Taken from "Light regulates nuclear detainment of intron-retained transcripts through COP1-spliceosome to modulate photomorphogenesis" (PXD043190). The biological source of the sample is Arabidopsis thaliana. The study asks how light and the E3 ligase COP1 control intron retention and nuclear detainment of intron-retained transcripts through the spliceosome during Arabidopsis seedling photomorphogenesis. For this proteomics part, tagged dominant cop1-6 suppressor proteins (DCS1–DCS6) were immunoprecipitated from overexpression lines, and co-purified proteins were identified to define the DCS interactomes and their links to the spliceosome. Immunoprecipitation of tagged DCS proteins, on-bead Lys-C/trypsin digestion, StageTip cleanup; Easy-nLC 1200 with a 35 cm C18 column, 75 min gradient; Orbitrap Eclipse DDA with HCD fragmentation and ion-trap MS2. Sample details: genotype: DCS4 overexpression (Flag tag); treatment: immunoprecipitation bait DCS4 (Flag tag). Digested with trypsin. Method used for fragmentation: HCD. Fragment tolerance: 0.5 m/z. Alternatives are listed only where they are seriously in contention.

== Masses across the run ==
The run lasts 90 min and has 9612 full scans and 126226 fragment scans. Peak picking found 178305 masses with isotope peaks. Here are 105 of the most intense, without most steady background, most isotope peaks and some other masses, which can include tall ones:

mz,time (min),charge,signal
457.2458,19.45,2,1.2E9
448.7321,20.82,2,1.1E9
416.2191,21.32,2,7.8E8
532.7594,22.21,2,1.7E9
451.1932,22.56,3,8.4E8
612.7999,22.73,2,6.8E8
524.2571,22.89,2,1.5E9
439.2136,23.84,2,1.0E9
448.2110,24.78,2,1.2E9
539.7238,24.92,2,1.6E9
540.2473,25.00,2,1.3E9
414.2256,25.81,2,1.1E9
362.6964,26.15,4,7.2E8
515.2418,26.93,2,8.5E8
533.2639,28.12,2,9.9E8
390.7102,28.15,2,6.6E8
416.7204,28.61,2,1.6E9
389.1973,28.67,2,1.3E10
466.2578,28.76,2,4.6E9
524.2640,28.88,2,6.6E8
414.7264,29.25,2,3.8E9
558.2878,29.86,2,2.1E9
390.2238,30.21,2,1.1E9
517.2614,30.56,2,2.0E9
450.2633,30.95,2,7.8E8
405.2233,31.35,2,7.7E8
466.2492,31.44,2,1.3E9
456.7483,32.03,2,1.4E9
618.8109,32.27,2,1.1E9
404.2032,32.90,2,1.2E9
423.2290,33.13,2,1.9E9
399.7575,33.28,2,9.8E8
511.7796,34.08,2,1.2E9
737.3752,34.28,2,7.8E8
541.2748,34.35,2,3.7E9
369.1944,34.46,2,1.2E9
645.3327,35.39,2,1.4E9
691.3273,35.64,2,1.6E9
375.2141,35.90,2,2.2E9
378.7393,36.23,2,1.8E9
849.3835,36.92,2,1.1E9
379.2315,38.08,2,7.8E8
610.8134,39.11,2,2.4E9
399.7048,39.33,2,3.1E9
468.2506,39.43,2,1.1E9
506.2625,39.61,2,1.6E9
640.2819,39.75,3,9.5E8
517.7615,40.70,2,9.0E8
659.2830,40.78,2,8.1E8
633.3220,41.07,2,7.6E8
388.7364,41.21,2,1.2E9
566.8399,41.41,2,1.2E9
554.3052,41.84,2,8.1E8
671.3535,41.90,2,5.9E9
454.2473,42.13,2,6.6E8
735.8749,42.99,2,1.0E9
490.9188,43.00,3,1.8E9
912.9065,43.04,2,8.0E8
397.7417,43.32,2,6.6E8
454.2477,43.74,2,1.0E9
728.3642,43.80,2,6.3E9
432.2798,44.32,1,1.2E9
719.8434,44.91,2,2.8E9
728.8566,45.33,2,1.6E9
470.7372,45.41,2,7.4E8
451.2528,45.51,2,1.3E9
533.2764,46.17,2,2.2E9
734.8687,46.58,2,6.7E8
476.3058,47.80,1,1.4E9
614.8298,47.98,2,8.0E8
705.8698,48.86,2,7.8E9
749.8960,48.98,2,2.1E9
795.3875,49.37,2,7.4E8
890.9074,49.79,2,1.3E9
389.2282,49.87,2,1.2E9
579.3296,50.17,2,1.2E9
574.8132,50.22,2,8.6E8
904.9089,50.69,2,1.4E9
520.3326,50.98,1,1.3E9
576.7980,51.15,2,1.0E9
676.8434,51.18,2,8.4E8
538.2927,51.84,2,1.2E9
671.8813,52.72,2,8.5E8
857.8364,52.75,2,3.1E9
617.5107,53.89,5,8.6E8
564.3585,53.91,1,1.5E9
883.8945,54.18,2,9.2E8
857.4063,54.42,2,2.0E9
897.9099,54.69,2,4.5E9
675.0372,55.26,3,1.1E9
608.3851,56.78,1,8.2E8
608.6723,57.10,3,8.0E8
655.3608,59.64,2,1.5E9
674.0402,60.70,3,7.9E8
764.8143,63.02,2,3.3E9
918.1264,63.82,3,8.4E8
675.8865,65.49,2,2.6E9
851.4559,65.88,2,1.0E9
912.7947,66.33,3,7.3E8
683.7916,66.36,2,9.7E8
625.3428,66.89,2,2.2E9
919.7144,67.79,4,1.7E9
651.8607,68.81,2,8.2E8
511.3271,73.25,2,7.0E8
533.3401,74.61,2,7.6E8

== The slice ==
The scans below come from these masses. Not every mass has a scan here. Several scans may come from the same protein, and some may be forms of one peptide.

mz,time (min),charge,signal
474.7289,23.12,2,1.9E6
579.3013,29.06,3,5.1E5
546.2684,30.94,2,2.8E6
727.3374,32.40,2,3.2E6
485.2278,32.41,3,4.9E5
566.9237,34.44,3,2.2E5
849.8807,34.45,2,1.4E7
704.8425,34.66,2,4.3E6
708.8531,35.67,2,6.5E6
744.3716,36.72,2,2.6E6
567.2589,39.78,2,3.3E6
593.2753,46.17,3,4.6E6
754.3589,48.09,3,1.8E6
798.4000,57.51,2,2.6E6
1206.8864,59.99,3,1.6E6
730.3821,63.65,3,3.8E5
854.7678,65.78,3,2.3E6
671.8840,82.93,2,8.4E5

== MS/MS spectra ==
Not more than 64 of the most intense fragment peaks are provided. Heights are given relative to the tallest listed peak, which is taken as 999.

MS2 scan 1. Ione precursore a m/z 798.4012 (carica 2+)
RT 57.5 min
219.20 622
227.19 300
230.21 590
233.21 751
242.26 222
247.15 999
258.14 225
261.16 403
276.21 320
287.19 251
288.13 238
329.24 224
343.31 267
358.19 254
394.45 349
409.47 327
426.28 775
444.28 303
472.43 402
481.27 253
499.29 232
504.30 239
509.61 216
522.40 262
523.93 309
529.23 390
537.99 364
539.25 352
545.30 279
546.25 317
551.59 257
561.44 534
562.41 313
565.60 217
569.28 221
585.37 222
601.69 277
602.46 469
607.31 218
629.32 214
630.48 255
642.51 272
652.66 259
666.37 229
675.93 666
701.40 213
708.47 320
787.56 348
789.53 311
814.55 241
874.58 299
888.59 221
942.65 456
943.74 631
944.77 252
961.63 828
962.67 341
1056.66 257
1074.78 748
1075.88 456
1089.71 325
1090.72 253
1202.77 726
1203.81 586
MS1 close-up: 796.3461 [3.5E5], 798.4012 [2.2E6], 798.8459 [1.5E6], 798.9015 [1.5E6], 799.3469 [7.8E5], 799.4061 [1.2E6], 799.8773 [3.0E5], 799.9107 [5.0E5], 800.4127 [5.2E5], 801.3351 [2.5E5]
Assignment: LFGKDPESSIQFVE - 0.99
Source protein: Trifunctional UDP-glucose 4,6-dehydratase/UDP-4-keto-6-deoxy-D-glucose 3,5-epimerase/UDP-4-keto-L-rhamnose-reductase RHM2 (RHM2, Q9LPG6)
Assigned peaks:
- y2, 247.15
- b9, 961.63
- a2, 233.21
- b10, 1074.78
- b11, 1202.77
- b11 isotope, 1203.81
- b5, 561.44
- b10 isotope, 1075.88
- b2, 261.16
- y3, 394.45
- b7, 787.56
- b9 isotope, 962.67
- precursor-H2O++, 789.53
- b8, 874.58
- y4, 522.40
- b10-H2O, 1056.66
- a6, 630.48
- y4-H2O, 504.30

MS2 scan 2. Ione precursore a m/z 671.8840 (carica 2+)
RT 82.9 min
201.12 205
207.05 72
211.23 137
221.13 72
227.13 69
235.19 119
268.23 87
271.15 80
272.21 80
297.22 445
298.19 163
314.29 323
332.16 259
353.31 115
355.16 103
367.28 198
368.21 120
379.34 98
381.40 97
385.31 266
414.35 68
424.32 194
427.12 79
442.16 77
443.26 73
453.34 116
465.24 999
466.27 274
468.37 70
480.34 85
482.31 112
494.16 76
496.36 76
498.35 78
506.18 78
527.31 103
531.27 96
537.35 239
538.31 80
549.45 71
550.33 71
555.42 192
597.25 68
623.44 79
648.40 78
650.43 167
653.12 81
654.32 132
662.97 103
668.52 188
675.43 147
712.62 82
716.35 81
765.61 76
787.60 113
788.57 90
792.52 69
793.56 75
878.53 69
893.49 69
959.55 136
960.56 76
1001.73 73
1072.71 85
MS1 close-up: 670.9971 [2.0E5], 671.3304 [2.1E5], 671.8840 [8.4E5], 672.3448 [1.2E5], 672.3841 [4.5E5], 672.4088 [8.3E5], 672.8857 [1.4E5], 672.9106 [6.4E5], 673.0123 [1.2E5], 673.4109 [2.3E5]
Assignment: SLLALGLPIPAYD - 0.99
Source protein: Glycine--tRNA ligase, chloroplastic/mitochondrial 2 (EDD1, Q8L785)
Assigned peaks:
- y4, 465.24
- y2, 297.22
- b3, 314.29
- y4 isotope, 466.27
- b4, 385.31
- b6-H2O, 537.35
- b2, 201.12
- b4-H2O, 367.28
- b6, 555.42
- b7, 668.52
- b7-H2O, 650.43
- y6, 675.43
- y3, 368.21
- precursor-H2O++, 662.97
- b5-H2O, 480.34
- b6-H2O isotope, 538.31
- b5, 498.35
- b8, 765.61
- b9, 878.53

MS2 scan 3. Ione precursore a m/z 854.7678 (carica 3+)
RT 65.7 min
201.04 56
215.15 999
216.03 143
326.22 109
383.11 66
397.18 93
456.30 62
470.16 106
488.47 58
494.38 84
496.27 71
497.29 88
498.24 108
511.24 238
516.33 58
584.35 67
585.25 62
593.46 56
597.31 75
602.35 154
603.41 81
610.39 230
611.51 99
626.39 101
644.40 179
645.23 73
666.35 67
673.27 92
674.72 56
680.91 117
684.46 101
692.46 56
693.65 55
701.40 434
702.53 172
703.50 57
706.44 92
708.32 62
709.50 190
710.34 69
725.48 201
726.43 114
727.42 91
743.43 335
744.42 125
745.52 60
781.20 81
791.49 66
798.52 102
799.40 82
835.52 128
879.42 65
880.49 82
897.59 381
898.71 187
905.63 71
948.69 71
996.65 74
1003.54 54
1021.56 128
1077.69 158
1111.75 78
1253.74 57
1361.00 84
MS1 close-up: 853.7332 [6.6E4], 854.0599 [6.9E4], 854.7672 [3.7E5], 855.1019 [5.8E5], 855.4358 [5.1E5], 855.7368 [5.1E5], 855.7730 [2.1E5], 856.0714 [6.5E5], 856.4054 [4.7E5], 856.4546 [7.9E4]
Assignment: EVDATQVPVEANVVPVPDSTSNVPV - 0.90
Source protein: Protein TIC 62, chloroplastic (TIC62, Q8H0U5)
Assigned peaks:
- y2, 215.15
- y9-H2O, 897.59
- b7, 743.43
- b7-H2O, 725.48
- y9-H2O isotope, 898.71
- b6, 644.40
- b7 isotope, 744.42
- b3-H2O, 326.22
- b5-H2O or y5-NH3, 498.24
- b6-H2O, 626.39
- b4-H2O, 397.18
- y5-H2O, 497.29
- y11, 1111.75
- y10-H2O, 996.65
- b6 isotope, 645.23
- b5, 516.33
- b12, 1253.74
- a2, 201.04

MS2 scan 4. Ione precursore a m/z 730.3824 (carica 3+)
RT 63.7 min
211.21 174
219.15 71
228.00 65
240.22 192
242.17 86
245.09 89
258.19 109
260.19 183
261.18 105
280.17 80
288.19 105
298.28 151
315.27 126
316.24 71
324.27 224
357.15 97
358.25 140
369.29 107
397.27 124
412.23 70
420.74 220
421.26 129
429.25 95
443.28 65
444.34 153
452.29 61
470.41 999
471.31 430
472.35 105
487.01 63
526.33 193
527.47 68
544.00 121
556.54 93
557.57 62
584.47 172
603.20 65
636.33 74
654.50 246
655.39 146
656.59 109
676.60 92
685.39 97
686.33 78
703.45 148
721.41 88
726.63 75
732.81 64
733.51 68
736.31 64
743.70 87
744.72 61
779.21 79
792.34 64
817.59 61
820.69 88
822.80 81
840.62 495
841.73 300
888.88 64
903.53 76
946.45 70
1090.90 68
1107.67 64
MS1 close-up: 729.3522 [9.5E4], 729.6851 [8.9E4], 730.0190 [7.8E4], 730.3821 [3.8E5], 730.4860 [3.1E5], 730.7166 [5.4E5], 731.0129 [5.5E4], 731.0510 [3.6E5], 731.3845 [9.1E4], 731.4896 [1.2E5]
Assignment: AAVSTGSFVTADELPSLVEKPA - 0.90
Source protein: Probable phosphoribosylformylglycinamidine synthase, chloroplastic/mitochondrial (At1g74260, Q9M8D3)
Assigned peaks:
- y8, 840.62
- y8 isotope, 841.73
- y5-NH3, 526.33
- y4, 444.34
- y3-NH3, 298.28
- b8-H2O, 703.45
- y3, 315.27
- y13++, 685.39
- y13-H2O++, 676.60
- b8, 721.41
- b9, 820.69
- y7, 743.70
- b3, 242.17
- b10-H2O, 903.53
- b5-H2O, 412.23
- y5-NH3 isotope, 527.47
- b12, 1107.67

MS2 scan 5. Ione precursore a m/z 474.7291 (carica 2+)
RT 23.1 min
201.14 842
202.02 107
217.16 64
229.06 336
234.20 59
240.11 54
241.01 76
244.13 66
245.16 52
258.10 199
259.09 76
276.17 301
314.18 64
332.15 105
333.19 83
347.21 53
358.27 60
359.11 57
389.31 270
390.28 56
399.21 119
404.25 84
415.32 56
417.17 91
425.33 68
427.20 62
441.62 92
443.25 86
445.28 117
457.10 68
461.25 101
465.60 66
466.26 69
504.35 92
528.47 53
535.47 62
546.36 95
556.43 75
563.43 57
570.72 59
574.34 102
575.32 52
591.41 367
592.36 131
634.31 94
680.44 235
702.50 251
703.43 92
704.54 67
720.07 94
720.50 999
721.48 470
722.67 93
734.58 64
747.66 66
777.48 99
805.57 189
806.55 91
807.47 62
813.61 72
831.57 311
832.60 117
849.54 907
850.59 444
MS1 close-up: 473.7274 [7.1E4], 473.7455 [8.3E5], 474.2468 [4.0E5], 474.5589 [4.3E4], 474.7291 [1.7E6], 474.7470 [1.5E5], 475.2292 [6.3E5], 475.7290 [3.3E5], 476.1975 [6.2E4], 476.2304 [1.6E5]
Assignment: VEESDIEK - 0.99
Source protein: Cytochrome P450 84A1 (CYP84A1, Q42600)
Assigned peaks:
- y6, 720.50
- y7, 849.54
- a2, 201.14
- y6 isotope, 721.48
- y7 isotope, 850.59
- y5, 591.41
- b2, 229.06
- y2, 276.17
- y3, 389.31
- y6-H2O, 702.50
- y5 isotope, 592.36
- b4, 445.28
- y5-NH3, 574.34
- y6-H2O isotope, 703.43
- y4, 504.35
- y7++, 425.33
- b4-H2O, 427.20
- b3, 358.27
- y3 isotope, 390.28
- y5-NH3 isotope, 575.32

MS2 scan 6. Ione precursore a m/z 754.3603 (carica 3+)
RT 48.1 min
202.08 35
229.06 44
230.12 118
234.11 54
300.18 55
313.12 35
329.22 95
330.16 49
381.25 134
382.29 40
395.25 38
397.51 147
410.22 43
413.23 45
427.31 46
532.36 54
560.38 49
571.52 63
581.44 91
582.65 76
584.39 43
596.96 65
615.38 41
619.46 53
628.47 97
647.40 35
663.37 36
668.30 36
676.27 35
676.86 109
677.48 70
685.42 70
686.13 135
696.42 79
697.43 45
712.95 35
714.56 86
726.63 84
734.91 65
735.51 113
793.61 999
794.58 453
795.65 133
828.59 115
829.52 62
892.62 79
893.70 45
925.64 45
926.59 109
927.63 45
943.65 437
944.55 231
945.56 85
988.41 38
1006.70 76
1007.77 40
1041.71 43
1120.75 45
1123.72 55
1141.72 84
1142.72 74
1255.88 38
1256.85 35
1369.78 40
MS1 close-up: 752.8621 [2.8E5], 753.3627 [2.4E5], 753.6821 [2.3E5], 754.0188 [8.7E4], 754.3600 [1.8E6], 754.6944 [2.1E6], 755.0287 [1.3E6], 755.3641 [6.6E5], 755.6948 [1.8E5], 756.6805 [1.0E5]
Assignment: NDVVREDDPTNNVPDSIFSK - 0.99
Source protein: Phenylalanine--tRNA ligase, chloroplastic/mitochondrial (At3g58140, Q94K73)
Assigned peaks:
- y7, 793.61
- y7 isotope, 794.58
- b8, 943.65
- b8 isotope, 944.55
- y7++, 397.51
- y3, 381.25
- b2, 230.12
- b7, 828.59
- b8-NH3, 926.59
- b11++, 628.47
- b3, 329.22
- y5, 581.44
- b10, 1141.72
- y8, 892.62
- y9, 1006.70
- b10 isotope, 1142.72
- b13++, 734.91
- b10++, 571.52
- b7 isotope, 829.52
- b10-H2O, 1123.72
- y10, 1120.75
- b8-NH3 isotope, 927.63
- y8 isotope, 893.70
- b5, 584.39
- y9 isotope, 1007.77
- y3 isotope, 382.29
- b12, 1369.78
- b11, 1255.88
- b11 isotope, 1256.85

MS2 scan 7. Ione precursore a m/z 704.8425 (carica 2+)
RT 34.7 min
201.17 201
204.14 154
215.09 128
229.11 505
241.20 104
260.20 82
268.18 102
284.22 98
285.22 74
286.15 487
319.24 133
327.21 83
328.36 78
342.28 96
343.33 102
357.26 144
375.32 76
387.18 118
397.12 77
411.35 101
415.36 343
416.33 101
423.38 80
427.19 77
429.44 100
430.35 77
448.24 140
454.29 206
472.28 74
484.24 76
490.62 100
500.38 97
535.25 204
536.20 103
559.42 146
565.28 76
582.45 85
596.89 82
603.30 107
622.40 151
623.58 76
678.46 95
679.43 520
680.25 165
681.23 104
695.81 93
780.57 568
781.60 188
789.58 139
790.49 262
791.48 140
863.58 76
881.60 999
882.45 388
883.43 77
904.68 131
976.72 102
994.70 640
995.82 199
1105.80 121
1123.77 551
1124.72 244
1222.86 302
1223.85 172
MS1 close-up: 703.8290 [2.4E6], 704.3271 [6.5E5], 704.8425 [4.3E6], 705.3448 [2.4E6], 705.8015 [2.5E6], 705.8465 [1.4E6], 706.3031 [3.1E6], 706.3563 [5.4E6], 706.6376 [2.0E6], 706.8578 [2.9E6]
Assignment: SVVELTTGSSEDGK - 0.99
Source protein: Oligouridylate-binding protein 1C (UBP1C, Q9LJH8)
Assigned peaks:
- y9, 881.60
- y10, 994.70
- y8, 780.57
- y11, 1123.77
- y7, 679.43
- b3, 286.15
- y9 isotope, 882.45
- b4, 415.36
- y12, 1222.86
- y11 isotope, 1124.72
- y5, 535.25
- y10 isotope, 995.82
- y8 isotope, 781.60
- y12 isotope, 1223.85
- y7 isotope, 680.25
- y2, 204.14
- y6, 622.40
- y4, 448.24
- y3, 319.24
- b3-H2O, 268.18
- b4 isotope, 416.33
- a5, 500.38
- precursor-H2O++, 695.81
- b4-H2O, 397.12
- y6 isotope, 623.58
- y9-H2O, 863.58

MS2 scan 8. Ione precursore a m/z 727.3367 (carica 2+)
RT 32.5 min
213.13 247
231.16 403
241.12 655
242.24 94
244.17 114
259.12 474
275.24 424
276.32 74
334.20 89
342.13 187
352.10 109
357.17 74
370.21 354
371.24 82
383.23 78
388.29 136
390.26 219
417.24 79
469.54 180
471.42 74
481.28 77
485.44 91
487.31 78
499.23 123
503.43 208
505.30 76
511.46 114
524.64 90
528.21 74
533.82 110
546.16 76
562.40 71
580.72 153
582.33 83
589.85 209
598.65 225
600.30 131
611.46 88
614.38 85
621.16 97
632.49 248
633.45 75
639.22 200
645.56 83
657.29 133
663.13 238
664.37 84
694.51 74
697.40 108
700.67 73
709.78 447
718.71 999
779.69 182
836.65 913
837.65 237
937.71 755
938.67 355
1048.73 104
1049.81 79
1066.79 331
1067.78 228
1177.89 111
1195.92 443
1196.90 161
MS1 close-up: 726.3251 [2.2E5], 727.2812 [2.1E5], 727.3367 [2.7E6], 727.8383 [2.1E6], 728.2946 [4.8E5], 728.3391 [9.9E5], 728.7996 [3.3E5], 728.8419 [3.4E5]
Assignment: EEEETGFELDKK - 0.99
Source protein: Protein PLASTID TRANSCRIPTIONALLY ACTIVE 12, chloroplastic (PTAC12, F4IHY7)
Assigned peaks:
- precursor-H2O++, 718.71
- y7, 836.65
- y8, 937.71
- b2-H2O, 241.12
- b2, 259.12
- y10, 1195.92
- y2, 275.24
- a2, 231.16
- y8 isotope, 938.67
- b3-H2O, 370.21
- y9, 1066.79
- y5, 632.49
- y11++, 663.13
- y7 isotope, 837.65
- y9 isotope, 1067.78
- y10++, 598.65
- y3, 390.26
- y4, 503.43
- y6, 779.69
- y8++, 469.54
- y10 isotope, 1196.90
- b3, 388.29
- b6-H2O, 657.29
- b5-H2O, 600.30
- b4-H2O, 499.23
- y9-H2O, 1048.73
- y4-H2O, 485.44
- b3-H2O isotope, 371.24
- y5 isotope, 633.45

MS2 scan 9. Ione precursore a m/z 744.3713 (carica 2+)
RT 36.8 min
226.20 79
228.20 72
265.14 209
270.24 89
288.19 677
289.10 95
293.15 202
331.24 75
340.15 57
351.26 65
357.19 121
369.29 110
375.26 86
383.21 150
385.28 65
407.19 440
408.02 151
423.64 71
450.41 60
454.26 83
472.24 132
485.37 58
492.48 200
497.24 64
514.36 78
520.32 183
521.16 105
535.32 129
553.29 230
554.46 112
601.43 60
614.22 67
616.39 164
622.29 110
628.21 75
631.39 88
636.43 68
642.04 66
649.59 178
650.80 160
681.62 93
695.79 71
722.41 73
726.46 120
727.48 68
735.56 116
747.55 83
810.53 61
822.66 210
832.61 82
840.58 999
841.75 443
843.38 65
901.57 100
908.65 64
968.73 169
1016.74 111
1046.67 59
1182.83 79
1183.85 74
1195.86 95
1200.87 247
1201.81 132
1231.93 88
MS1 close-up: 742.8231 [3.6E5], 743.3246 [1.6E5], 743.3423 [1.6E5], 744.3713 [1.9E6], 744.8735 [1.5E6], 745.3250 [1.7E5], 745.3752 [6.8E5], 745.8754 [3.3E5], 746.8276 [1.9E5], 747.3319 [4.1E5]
Assignment: YENLKPPSSPSPTA - 0.99
Source protein: Protein TIC 62, chloroplastic (TIC62, Q8H0U5)
Assigned peaks:
- y9, 840.58
- y3, 288.19
- y9 isotope, 841.75
- b3, 407.19
- b11, 1200.87
- a2, 265.14
- b2, 293.15
- b4, 520.32
- b12++, 649.59
- y10, 968.73
- b3 isotope, 408.02
- y5, 472.24
- b11 isotope, 1201.81
- y4-H2O, 357.19
- precursor-H2O++, 735.56
- b9, 1016.74
- a8, 901.57
- y12, 1195.86
- y3-H2O, 270.24
- b5-NH3, 631.39
- y4, 375.26
- y5-H2O, 454.26
- b11-H2O, 1182.83
- b11-H2O isotope, 1183.85

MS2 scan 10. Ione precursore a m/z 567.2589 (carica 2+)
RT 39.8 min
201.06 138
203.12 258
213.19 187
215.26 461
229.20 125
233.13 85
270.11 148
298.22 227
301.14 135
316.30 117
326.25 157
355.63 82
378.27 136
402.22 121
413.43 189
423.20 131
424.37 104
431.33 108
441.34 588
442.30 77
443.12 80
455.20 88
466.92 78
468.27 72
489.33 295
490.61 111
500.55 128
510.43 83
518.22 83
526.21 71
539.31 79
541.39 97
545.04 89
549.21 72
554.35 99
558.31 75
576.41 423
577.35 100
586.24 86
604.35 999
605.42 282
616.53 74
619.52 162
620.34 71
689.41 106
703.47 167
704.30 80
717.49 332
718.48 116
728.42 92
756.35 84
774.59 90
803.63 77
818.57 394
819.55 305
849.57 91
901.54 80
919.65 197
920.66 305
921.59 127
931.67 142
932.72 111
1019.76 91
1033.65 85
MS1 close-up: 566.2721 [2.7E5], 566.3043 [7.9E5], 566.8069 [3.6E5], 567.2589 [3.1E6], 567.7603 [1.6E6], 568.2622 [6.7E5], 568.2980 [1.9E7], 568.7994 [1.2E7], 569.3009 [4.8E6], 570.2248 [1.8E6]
Assignment: DSIDSTHYPV - 0.99
Source protein: Phenylalanine--tRNA ligase, chloroplastic/mitochondrial (At3g58140, Q94K73)
Assigned peaks:
- y2, 215.26
- y7, 818.57
- b2, 203.12
- b3-H2O, 298.22
- b8, 919.65
- b4-H2O, 413.43
- y6, 703.47
- b6, 619.52
- y8, 931.67
- y3, 378.27
- b3, 316.30
- b4, 431.33
- b7, 756.35
- b5, 518.22
- y6 isotope, 704.30
- b8-H2O, 901.54
- precursor-H2O++, 558.31
- y5, 616.53
- b6 isotope, 620.34

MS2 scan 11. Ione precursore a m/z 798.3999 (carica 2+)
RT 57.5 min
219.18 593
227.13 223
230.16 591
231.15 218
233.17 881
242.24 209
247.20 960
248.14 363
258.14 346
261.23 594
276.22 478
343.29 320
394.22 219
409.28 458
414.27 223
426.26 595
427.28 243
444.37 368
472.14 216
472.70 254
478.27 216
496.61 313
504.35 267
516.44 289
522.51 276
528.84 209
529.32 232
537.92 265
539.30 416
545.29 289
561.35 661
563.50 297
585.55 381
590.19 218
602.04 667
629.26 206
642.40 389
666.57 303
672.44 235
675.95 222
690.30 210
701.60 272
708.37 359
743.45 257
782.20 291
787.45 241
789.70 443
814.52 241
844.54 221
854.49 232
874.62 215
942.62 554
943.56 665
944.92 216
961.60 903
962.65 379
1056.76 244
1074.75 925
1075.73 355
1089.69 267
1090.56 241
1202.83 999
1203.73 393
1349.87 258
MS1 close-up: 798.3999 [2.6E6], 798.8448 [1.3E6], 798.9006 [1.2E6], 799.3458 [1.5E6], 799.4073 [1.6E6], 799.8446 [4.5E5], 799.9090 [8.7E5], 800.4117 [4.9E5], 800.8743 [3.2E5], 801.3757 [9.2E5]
Same precursor as scan 1 and at about the same time. Recurring here: that scan's b7, b8, b9, b10, b11, y2, y3 and y4.
Assignment: LFGKDPESSIQFVE - 0.99
Source protein: Trifunctional UDP-glucose 4,6-dehydratase/UDP-4-keto-6-deoxy-D-glucose 3,5-epimerase/UDP-4-keto-L-rhamnose-reductase RHM2 (RHM2, Q9LPG6)
Assigned peaks:
- b11, 1202.83
- y2, 247.20
- b10, 1074.75
- b9, 961.60
- a2, 233.17
- b11++, 602.04
- b9-H2O, 943.56
- b5, 561.35
- b2, 261.23
- precursor-H2O++, 789.70
- b11 isotope, 1203.73
- b9 isotope, 962.65
- b10 isotope, 1075.73
- y4, 522.51
- y4-H2O, 504.35
- b10++, 537.92
- b12, 1349.87
- b7, 787.45
- y3, 394.22
- b8, 874.62

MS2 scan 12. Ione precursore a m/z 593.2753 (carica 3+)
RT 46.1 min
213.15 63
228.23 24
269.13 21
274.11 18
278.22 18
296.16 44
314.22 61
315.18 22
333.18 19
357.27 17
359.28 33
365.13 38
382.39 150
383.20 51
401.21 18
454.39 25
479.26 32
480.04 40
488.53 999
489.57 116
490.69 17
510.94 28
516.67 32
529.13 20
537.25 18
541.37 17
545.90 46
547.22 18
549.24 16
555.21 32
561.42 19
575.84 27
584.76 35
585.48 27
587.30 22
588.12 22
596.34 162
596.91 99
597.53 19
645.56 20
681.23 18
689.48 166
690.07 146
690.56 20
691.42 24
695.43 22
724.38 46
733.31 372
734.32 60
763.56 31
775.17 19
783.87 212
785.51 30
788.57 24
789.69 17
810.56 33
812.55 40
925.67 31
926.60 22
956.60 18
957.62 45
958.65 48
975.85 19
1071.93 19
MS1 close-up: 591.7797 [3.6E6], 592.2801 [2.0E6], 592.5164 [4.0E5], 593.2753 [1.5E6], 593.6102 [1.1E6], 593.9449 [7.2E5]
Assignment: DPTSWTDPDTFRPSR - 0.99
Source protein: Cytochrome P450 84A1 (CYP84A1, Q42600)
Assigned peaks:
- y8++, 488.53
- y12++, 733.31
- y13++, 783.87
- y11++, 689.48
- y10++, 596.34
- y6++, 382.39
- b2, 213.15
- b3, 314.22
- y9++, 545.90
- b3-H2O, 296.16
- y3, 359.28
- y6, 763.56

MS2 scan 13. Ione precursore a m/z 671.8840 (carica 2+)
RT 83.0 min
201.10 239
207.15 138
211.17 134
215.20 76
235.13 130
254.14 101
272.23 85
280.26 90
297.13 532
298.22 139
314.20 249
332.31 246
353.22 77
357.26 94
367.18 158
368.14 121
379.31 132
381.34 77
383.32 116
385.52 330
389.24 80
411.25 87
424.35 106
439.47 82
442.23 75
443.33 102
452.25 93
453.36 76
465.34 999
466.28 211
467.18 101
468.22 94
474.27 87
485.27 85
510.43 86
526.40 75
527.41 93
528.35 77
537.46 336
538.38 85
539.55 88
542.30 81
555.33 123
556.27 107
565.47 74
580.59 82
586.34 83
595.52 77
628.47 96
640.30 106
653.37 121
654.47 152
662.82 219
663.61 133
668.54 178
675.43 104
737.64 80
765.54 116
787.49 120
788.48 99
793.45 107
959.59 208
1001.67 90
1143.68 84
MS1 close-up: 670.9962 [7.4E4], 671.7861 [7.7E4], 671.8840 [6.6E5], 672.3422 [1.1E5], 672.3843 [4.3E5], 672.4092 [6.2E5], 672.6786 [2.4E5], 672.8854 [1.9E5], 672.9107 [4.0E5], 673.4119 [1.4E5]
The same precursor as scan 2 and at about the same time. The peaks in common include scan 2's b3, b6, b7, b8, y2, y3, y4 and y6.
Assignment: SLLALGLPIPAYD - 0.98
Source protein: Glycine--tRNA ligase, chloroplastic/mitochondrial 2 (EDD1, Q8L785)
Assigned peaks:
- y4, 465.34
- y2, 297.13
- b6-H2O, 537.46
- b3, 314.20
- b2, 201.10
- precursor-H2O++, 662.82
- y4 isotope, 466.28
- b7, 668.54
- b4-H2O, 367.18
- b6, 555.33
- y3, 368.14
- b8, 765.54
- y6, 675.43
- y7, 788.48
- a4, 357.26
- a6, 527.41
- b6-H2O isotope, 538.38

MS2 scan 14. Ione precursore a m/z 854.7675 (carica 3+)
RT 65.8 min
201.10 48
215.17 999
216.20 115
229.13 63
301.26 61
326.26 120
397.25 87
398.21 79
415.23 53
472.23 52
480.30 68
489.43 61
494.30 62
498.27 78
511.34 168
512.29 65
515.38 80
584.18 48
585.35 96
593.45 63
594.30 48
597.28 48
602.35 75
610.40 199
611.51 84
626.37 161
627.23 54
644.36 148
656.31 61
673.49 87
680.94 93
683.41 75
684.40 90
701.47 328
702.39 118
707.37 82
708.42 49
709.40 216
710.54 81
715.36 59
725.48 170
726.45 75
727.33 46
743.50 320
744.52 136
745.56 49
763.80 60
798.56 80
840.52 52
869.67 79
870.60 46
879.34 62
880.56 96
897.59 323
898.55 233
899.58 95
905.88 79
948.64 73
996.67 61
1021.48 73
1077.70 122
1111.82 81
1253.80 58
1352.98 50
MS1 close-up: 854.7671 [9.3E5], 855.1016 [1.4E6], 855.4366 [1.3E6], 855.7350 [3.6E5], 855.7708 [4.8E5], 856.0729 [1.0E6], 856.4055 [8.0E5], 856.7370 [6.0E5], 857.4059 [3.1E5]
The same precursor as scan 3 and at about the same time. Shared peaks include that scan's b6, b7, b12, y2 and y11.
Assignment: EVDATQVPVEANVVPVPDSTSNVPV - 0.90
Source protein: Protein TIC 62, chloroplastic (TIC62, Q8H0U5)
Assigned peaks:
- y2, 215.17
- y9-H2O, 897.59
- b7, 743.50
- y9-H2O isotope, 898.55
- b7-H2O, 725.48
- b6-H2O, 626.37
- b6, 644.36
- b7 isotope, 744.52
- b3-H2O, 326.26
- b4-H2O, 397.25
- y11, 1111.82
- y5, 515.38
- b7-H2O isotope, 726.45
- b2, 229.13
- y10-H2O, 996.67
- b12, 1253.80
- b6-H2O isotope, 627.23
- b4, 415.23
- b8, 840.52
- a2, 201.10

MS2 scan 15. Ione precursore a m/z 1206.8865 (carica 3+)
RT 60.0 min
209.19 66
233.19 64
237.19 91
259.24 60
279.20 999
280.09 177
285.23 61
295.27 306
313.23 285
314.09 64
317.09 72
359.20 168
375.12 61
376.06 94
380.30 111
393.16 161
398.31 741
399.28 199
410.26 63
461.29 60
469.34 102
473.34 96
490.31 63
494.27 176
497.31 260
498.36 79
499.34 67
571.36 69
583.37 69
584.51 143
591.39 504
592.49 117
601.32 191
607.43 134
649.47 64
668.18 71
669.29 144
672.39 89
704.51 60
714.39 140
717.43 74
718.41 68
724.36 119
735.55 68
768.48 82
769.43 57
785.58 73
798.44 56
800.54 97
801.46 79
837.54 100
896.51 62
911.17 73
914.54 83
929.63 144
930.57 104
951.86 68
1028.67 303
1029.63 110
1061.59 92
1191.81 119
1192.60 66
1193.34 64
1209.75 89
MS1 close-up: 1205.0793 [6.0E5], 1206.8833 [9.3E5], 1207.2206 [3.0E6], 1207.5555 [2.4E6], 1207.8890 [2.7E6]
Assignment: FIHVSTDEVYGETDEDAAVGNHEASQLLPTNPY - 0.90
Source protein: Trifunctional UDP-glucose 4,6-dehydratase/UDP-4-keto-6-deoxy-D-glucose 3,5-epimerase/UDP-4-keto-L-rhamnose-reductase RHM2 (RHM2, Q9LPG6)
Assigned peaks:
- y2, 279.20
- b3, 398.31
- y5, 591.39
- b9, 1028.67
- b4, 497.31
- b3 isotope, 399.28
- y4, 494.27
- y3, 393.16
- b8, 929.63
- b5, 584.51
- b10, 1191.81
- y5 isotope, 592.49
- b3-H2O, 380.30
- b9 isotope, 1029.63
- b8 isotope, 930.57
- a4, 469.34
- b7, 800.54
- b4 isotope, 498.36
- a2, 233.19
- y6, 704.51

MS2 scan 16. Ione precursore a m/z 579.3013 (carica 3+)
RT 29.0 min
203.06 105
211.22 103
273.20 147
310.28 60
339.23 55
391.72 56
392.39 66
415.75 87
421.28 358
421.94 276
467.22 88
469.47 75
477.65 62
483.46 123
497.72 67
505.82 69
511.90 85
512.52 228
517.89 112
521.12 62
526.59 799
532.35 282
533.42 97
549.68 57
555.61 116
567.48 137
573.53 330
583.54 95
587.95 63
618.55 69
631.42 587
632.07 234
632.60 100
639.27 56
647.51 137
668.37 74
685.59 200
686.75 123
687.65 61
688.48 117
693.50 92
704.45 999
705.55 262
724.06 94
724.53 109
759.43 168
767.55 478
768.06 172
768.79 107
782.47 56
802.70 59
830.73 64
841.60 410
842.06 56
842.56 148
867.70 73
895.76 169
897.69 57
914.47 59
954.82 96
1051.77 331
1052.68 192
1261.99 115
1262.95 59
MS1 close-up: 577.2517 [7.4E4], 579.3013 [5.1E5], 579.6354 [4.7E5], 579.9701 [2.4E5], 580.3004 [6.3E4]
Assignment: AMSGKPLPIHGDGSNVR - 0.99
Source protein: Trifunctional UDP-glucose 4,6-dehydratase/UDP-4-keto-6-deoxy-D-glucose 3,5-epimerase/UDP-4-keto-L-rhamnose-reductase RHM2 (RHM2, Q9LPG6)
Assigned peaks:
- y7, 704.45
- y10++, 526.59
- y12++ or b13++, 631.42
- y15++, 767.55
- y8, 841.60
- y8++, 421.28
- y10, 1051.77
- precursor-H2O+++, 573.53
- y5, 532.35
- y7 isotope, 705.55
- b7, 685.59
- y10 isotope, 1052.68
- b9, 895.76
- y6, 647.51
- y12 or b13, 1261.99
- y5 isotope, 533.42
- y9, 954.82
- y14++, 724.06
- b8, 782.47

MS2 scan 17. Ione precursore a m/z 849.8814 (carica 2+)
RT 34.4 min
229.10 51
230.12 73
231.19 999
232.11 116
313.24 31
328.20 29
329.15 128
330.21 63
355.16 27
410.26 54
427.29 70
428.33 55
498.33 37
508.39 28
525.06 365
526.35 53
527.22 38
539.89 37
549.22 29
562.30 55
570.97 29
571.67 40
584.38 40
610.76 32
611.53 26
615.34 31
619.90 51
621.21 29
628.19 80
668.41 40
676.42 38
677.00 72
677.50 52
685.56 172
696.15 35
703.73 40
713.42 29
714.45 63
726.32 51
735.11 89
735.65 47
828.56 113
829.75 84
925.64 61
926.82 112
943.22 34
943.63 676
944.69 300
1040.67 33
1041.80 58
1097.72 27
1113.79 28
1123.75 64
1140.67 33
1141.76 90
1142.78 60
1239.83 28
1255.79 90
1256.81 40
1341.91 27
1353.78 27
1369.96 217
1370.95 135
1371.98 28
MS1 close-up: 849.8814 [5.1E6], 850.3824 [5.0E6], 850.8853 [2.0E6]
Relative to scan 6, this peptide measures about 562.31 Da lighter. Shared peaks include scan 6's b3, b5, b7, b8, b10, b11, b12 and b13++. Shifted by that mass: that scan's y7 to 231.19 (y2 here).
Assignment: NDVVREDDPTNNVPD - 0.99
Source protein: Phenylalanine--tRNA ligase, chloroplastic/mitochondrial (At3g58140, Q94K73)
Assigned peaks:
- y2, 231.19
- b8, 943.63
- b8 isotope, 944.69
- b12, 1369.96
- a6 or b12++, 685.56
- b3, 329.15
- b7, 828.56
- b11, 1255.79
- b10, 1141.76
- b13++, 735.11
- b2, 230.12
- y4-NH3, 427.29
- b10-H2O, 1123.75
- b8-H2O, 925.64
- b10 isotope, 1142.78
- b4-H2O, 410.26
- b5, 584.38
- b11 isotope, 1256.81
- b9, 1040.67
- b6, 713.42
- a10, 1113.79
- y10-H2O, 1097.72
- y12-NH3, 1353.78

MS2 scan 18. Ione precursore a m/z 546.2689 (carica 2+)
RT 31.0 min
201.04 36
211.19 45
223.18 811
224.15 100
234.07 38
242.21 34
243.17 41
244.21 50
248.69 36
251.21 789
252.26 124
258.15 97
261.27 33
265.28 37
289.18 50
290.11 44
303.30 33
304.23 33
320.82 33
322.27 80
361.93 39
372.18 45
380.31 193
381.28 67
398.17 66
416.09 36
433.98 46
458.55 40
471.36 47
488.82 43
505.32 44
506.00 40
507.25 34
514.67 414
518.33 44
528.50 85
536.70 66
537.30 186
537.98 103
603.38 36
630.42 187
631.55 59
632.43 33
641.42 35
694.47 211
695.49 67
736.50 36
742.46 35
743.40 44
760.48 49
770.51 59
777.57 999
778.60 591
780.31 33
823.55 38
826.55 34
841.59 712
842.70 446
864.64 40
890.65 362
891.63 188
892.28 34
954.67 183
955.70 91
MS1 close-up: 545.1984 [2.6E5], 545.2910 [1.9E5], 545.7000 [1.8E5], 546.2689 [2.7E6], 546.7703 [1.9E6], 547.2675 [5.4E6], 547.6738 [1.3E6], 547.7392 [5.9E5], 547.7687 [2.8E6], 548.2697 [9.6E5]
Assignment: HLFGSVEM(ox)R - 0.95
Source protein: Phenylalanine--tRNA ligase, chloroplastic/mitochondrial (At3g58140, Q94K73)
Assigned peaks:
- a2, 223.18
- b2, 251.21
- y7, 841.59
- y7 isotope, 842.70
- y6, 694.47
- b3-H2O, 380.31
- precursor-H2O++, 537.30
- y8, 954.67
- y8 isotope, 955.70
- y2, 322.27
- b3-H2O isotope, 381.28
- y6 isotope, 695.49
- b7, 770.51
- y7-H2O, 823.55
- b6, 641.42
- y2-H2O, 304.23

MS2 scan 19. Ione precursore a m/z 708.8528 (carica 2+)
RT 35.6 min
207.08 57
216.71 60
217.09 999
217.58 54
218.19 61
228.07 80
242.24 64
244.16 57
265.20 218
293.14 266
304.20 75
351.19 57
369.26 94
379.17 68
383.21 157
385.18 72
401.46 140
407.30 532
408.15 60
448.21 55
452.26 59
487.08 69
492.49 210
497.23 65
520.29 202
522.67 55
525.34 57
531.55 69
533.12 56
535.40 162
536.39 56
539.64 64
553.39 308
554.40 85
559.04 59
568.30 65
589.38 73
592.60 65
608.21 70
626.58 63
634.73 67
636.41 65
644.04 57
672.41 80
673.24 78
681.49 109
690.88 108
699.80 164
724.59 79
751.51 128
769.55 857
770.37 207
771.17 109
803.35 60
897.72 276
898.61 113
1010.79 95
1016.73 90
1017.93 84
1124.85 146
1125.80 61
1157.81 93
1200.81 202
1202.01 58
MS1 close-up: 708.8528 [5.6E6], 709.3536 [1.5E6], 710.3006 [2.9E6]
Against scan 9, this peptide measures about 71.04 Da lighter. Shared peaks include scan 9's b2, b3, b4, b9 and b11. Moved by the same mass: scan 9's y3 to 217.09 (y2 here), y4 to 304.20 (y3 here), y5 to 401.46 (y4 here), y9 to 769.55 (y8 here), y10 to 897.72 (y9 here).
Assignment: YENLKPPSSPSPT - 0.99
Source protein: Protein TIC 62, chloroplastic (TIC62, Q8H0U5)
Assigned peaks:
- y2, 217.09
- y8, 769.55
- b3, 407.30
- y9, 897.72
- b2, 293.14
- a2, 265.20
- a4, 492.49
- y8 isotope, 770.37
- b11, 1200.81
- b4, 520.29
- y11, 1124.85
- y4, 401.46
- y8-H2O, 751.51
- y9 isotope, 898.61
- y10, 1010.79
- b9, 1016.73
- y7, 672.41
- y3, 304.20
- y11 isotope, 1125.80
- b3 isotope, 408.15
- b11 isotope, 1202.01

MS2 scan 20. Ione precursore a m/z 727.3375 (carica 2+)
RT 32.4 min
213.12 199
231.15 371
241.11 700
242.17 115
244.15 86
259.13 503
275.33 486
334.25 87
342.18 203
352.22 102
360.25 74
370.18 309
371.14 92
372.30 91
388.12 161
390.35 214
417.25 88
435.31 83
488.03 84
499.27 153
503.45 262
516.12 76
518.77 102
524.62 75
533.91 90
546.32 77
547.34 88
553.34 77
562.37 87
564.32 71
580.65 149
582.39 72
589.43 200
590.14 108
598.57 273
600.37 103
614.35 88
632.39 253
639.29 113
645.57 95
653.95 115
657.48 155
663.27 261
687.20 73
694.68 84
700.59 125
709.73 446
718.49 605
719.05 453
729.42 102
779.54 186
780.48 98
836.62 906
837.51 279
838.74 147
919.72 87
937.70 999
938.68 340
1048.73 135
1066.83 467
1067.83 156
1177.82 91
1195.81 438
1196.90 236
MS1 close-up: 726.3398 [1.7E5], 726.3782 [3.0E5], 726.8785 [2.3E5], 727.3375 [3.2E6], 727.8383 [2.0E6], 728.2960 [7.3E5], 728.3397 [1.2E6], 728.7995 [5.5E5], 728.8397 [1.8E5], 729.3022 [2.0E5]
The same precursor as scan 8 and at about the same time. Recurring here: scan 8's y5, y6, y7, y8, y9, y10, y10++ and y11++.
Assignment: EEEETGFELDKK - 0.99
Source protein: Protein PLASTID TRANSCRIPTIONALLY ACTIVE 12, chloroplastic (PTAC12, F4IHY7)
Assigned peaks:
- y8, 937.70
- y7, 836.62
- b2-H2O, 241.11
- precursor-H2O++, 718.49
- b2, 259.13
- y2, 275.33
- y9, 1066.83
- y10, 1195.81
- a2, 231.15
- y8 isotope, 938.68
- b3-H2O, 370.18
- y7 isotope, 837.51
- y10++, 598.57
- y4, 503.45
- y11++, 663.27
- y5, 632.39
- y10 isotope, 1196.90
- y3, 390.35
- y6, 779.54
- b3, 388.12
- y9 isotope, 1067.83
- b6-H2O, 657.48
- b4-H2O, 499.27
- y9-H2O, 1048.73
- b5-H2O, 600.37
- y6 isotope, 780.48
- b3-H2O isotope, 371.14
- y9++, 533.91
- a3, 360.25

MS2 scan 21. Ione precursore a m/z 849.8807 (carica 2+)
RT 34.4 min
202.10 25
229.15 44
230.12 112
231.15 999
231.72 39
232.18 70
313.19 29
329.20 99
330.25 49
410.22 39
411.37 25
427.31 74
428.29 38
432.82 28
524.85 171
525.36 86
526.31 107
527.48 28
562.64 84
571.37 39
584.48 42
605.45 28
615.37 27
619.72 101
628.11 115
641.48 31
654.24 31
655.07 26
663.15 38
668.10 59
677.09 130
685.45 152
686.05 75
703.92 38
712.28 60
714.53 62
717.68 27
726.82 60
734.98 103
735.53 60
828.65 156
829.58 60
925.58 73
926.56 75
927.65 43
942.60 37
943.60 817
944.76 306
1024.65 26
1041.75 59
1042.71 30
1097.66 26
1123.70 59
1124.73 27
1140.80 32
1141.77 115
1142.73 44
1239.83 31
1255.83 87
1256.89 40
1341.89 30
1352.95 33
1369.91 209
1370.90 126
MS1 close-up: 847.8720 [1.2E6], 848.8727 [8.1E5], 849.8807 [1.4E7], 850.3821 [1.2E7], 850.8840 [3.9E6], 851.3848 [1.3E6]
The same precursor as scan 17 and at about the same time. The peaks in common include that scan's b5, b7, b8, b10, b11, b12, b13++ and y2.
Assignment: NDVVREDDPTNNVPD - 0.99
Source protein: Phenylalanine--tRNA ligase, chloroplastic/mitochondrial (At3g58140, Q94K73)
Assigned peaks:
- y2, 231.15
- b8, 943.60
- b8 isotope, 944.76
- b12, 1369.91
- b7, 828.65
- b12++ or a6, 685.45
- y12, 1370.90
- b10, 1141.77
- b2, 230.12
- b13++, 734.98
- b11-H2O++, 619.72
- b3, 329.20
- b11, 1255.83
- b10-H2O++, 562.64
- b8-NH3, 926.56
- b8-H2O, 925.58
- b7 isotope, 829.58
- b10-H2O, 1123.70
- b10 isotope, 1142.73
- b8-NH3 isotope, 927.65
- b5, 584.48
- b11 isotope, 1256.89
- y6-H2O, 641.48
- a12, 1341.89
- y10-H2O, 1097.66

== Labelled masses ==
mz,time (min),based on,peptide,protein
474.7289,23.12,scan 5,VEESDIEK,CYP84A1
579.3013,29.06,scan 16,AMSGKPLPIHGDGSNVR,RHM2
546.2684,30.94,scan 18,HLFGSVEM(ox)R,At3g58140
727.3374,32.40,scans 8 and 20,EEEETGFELDKK,PTAC12
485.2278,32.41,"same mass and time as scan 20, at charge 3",EEEETGFELDKK,PTAC12
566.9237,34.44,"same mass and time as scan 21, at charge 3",NDVVREDDPTNNVPD,At3g58140
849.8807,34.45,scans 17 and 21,NDVVREDDPTNNVPD,At3g58140
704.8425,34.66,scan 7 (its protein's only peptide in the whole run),SVVELTTGSSEDGK,UBP1C (rests on one peptide)
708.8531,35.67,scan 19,YENLKPPSSPSPT,TIC62
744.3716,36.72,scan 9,YENLKPPSSPSPTA,TIC62
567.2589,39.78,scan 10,DSIDSTHYPV,At3g58140
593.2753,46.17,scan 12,DPTSWTDPDTFRPSR,CYP84A1
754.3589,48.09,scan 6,NDVVREDDPTNNVPDSIFSK,At3g58140
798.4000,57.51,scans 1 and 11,LFGKDPESSIQFVE,RHM2
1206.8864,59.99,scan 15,FIHVSTDEVYGETDEDAAVGNHEASQLLPTNPY,RHM2
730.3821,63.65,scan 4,AAVSTGSFVTADELPSLVEKPA,At1g74260
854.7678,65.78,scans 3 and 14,EVDATQVPVEANVVPVPDSTSNVPV,TIC62
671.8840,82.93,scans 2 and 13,SLLALGLPIPAYD,EDD1

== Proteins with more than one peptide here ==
- Scans 1, 11, 15 and 16: 3 peptides of Trifunctional UDP-glucose 4,6-dehydratase/UDP-4-keto-6-deoxy-D-glucose 3,5-epimerase/UDP-4-keto-L-rhamnose-reductase RHM2 (RHM2, Q9LPG6). These scans cover residues 129-161, 209-225 and 270-283 of its 667 residues.
- Scans 3, 9, 14 and 19: 3 peptides of Protein TIC 62, chloroplastic (TIC62, Q8H0U5). These scans cover residues 407-431 and 451-464 of its 641 residues.
- Scans 5 and 12: 2 peptides of Cytochrome P450 84A1 (CYP84A1, Q42600). These scans cover residues 359-366 and 418-432 of its 520 residues.
- Scans 6, 10, 17, 18 and 21: 4 peptides of Phenylalanine--tRNA ligase, chloroplastic/mitochondrial (At3g58140, Q94K73). These scans cover residues 65-84, 187-196 and 236-244 of its 429 residues.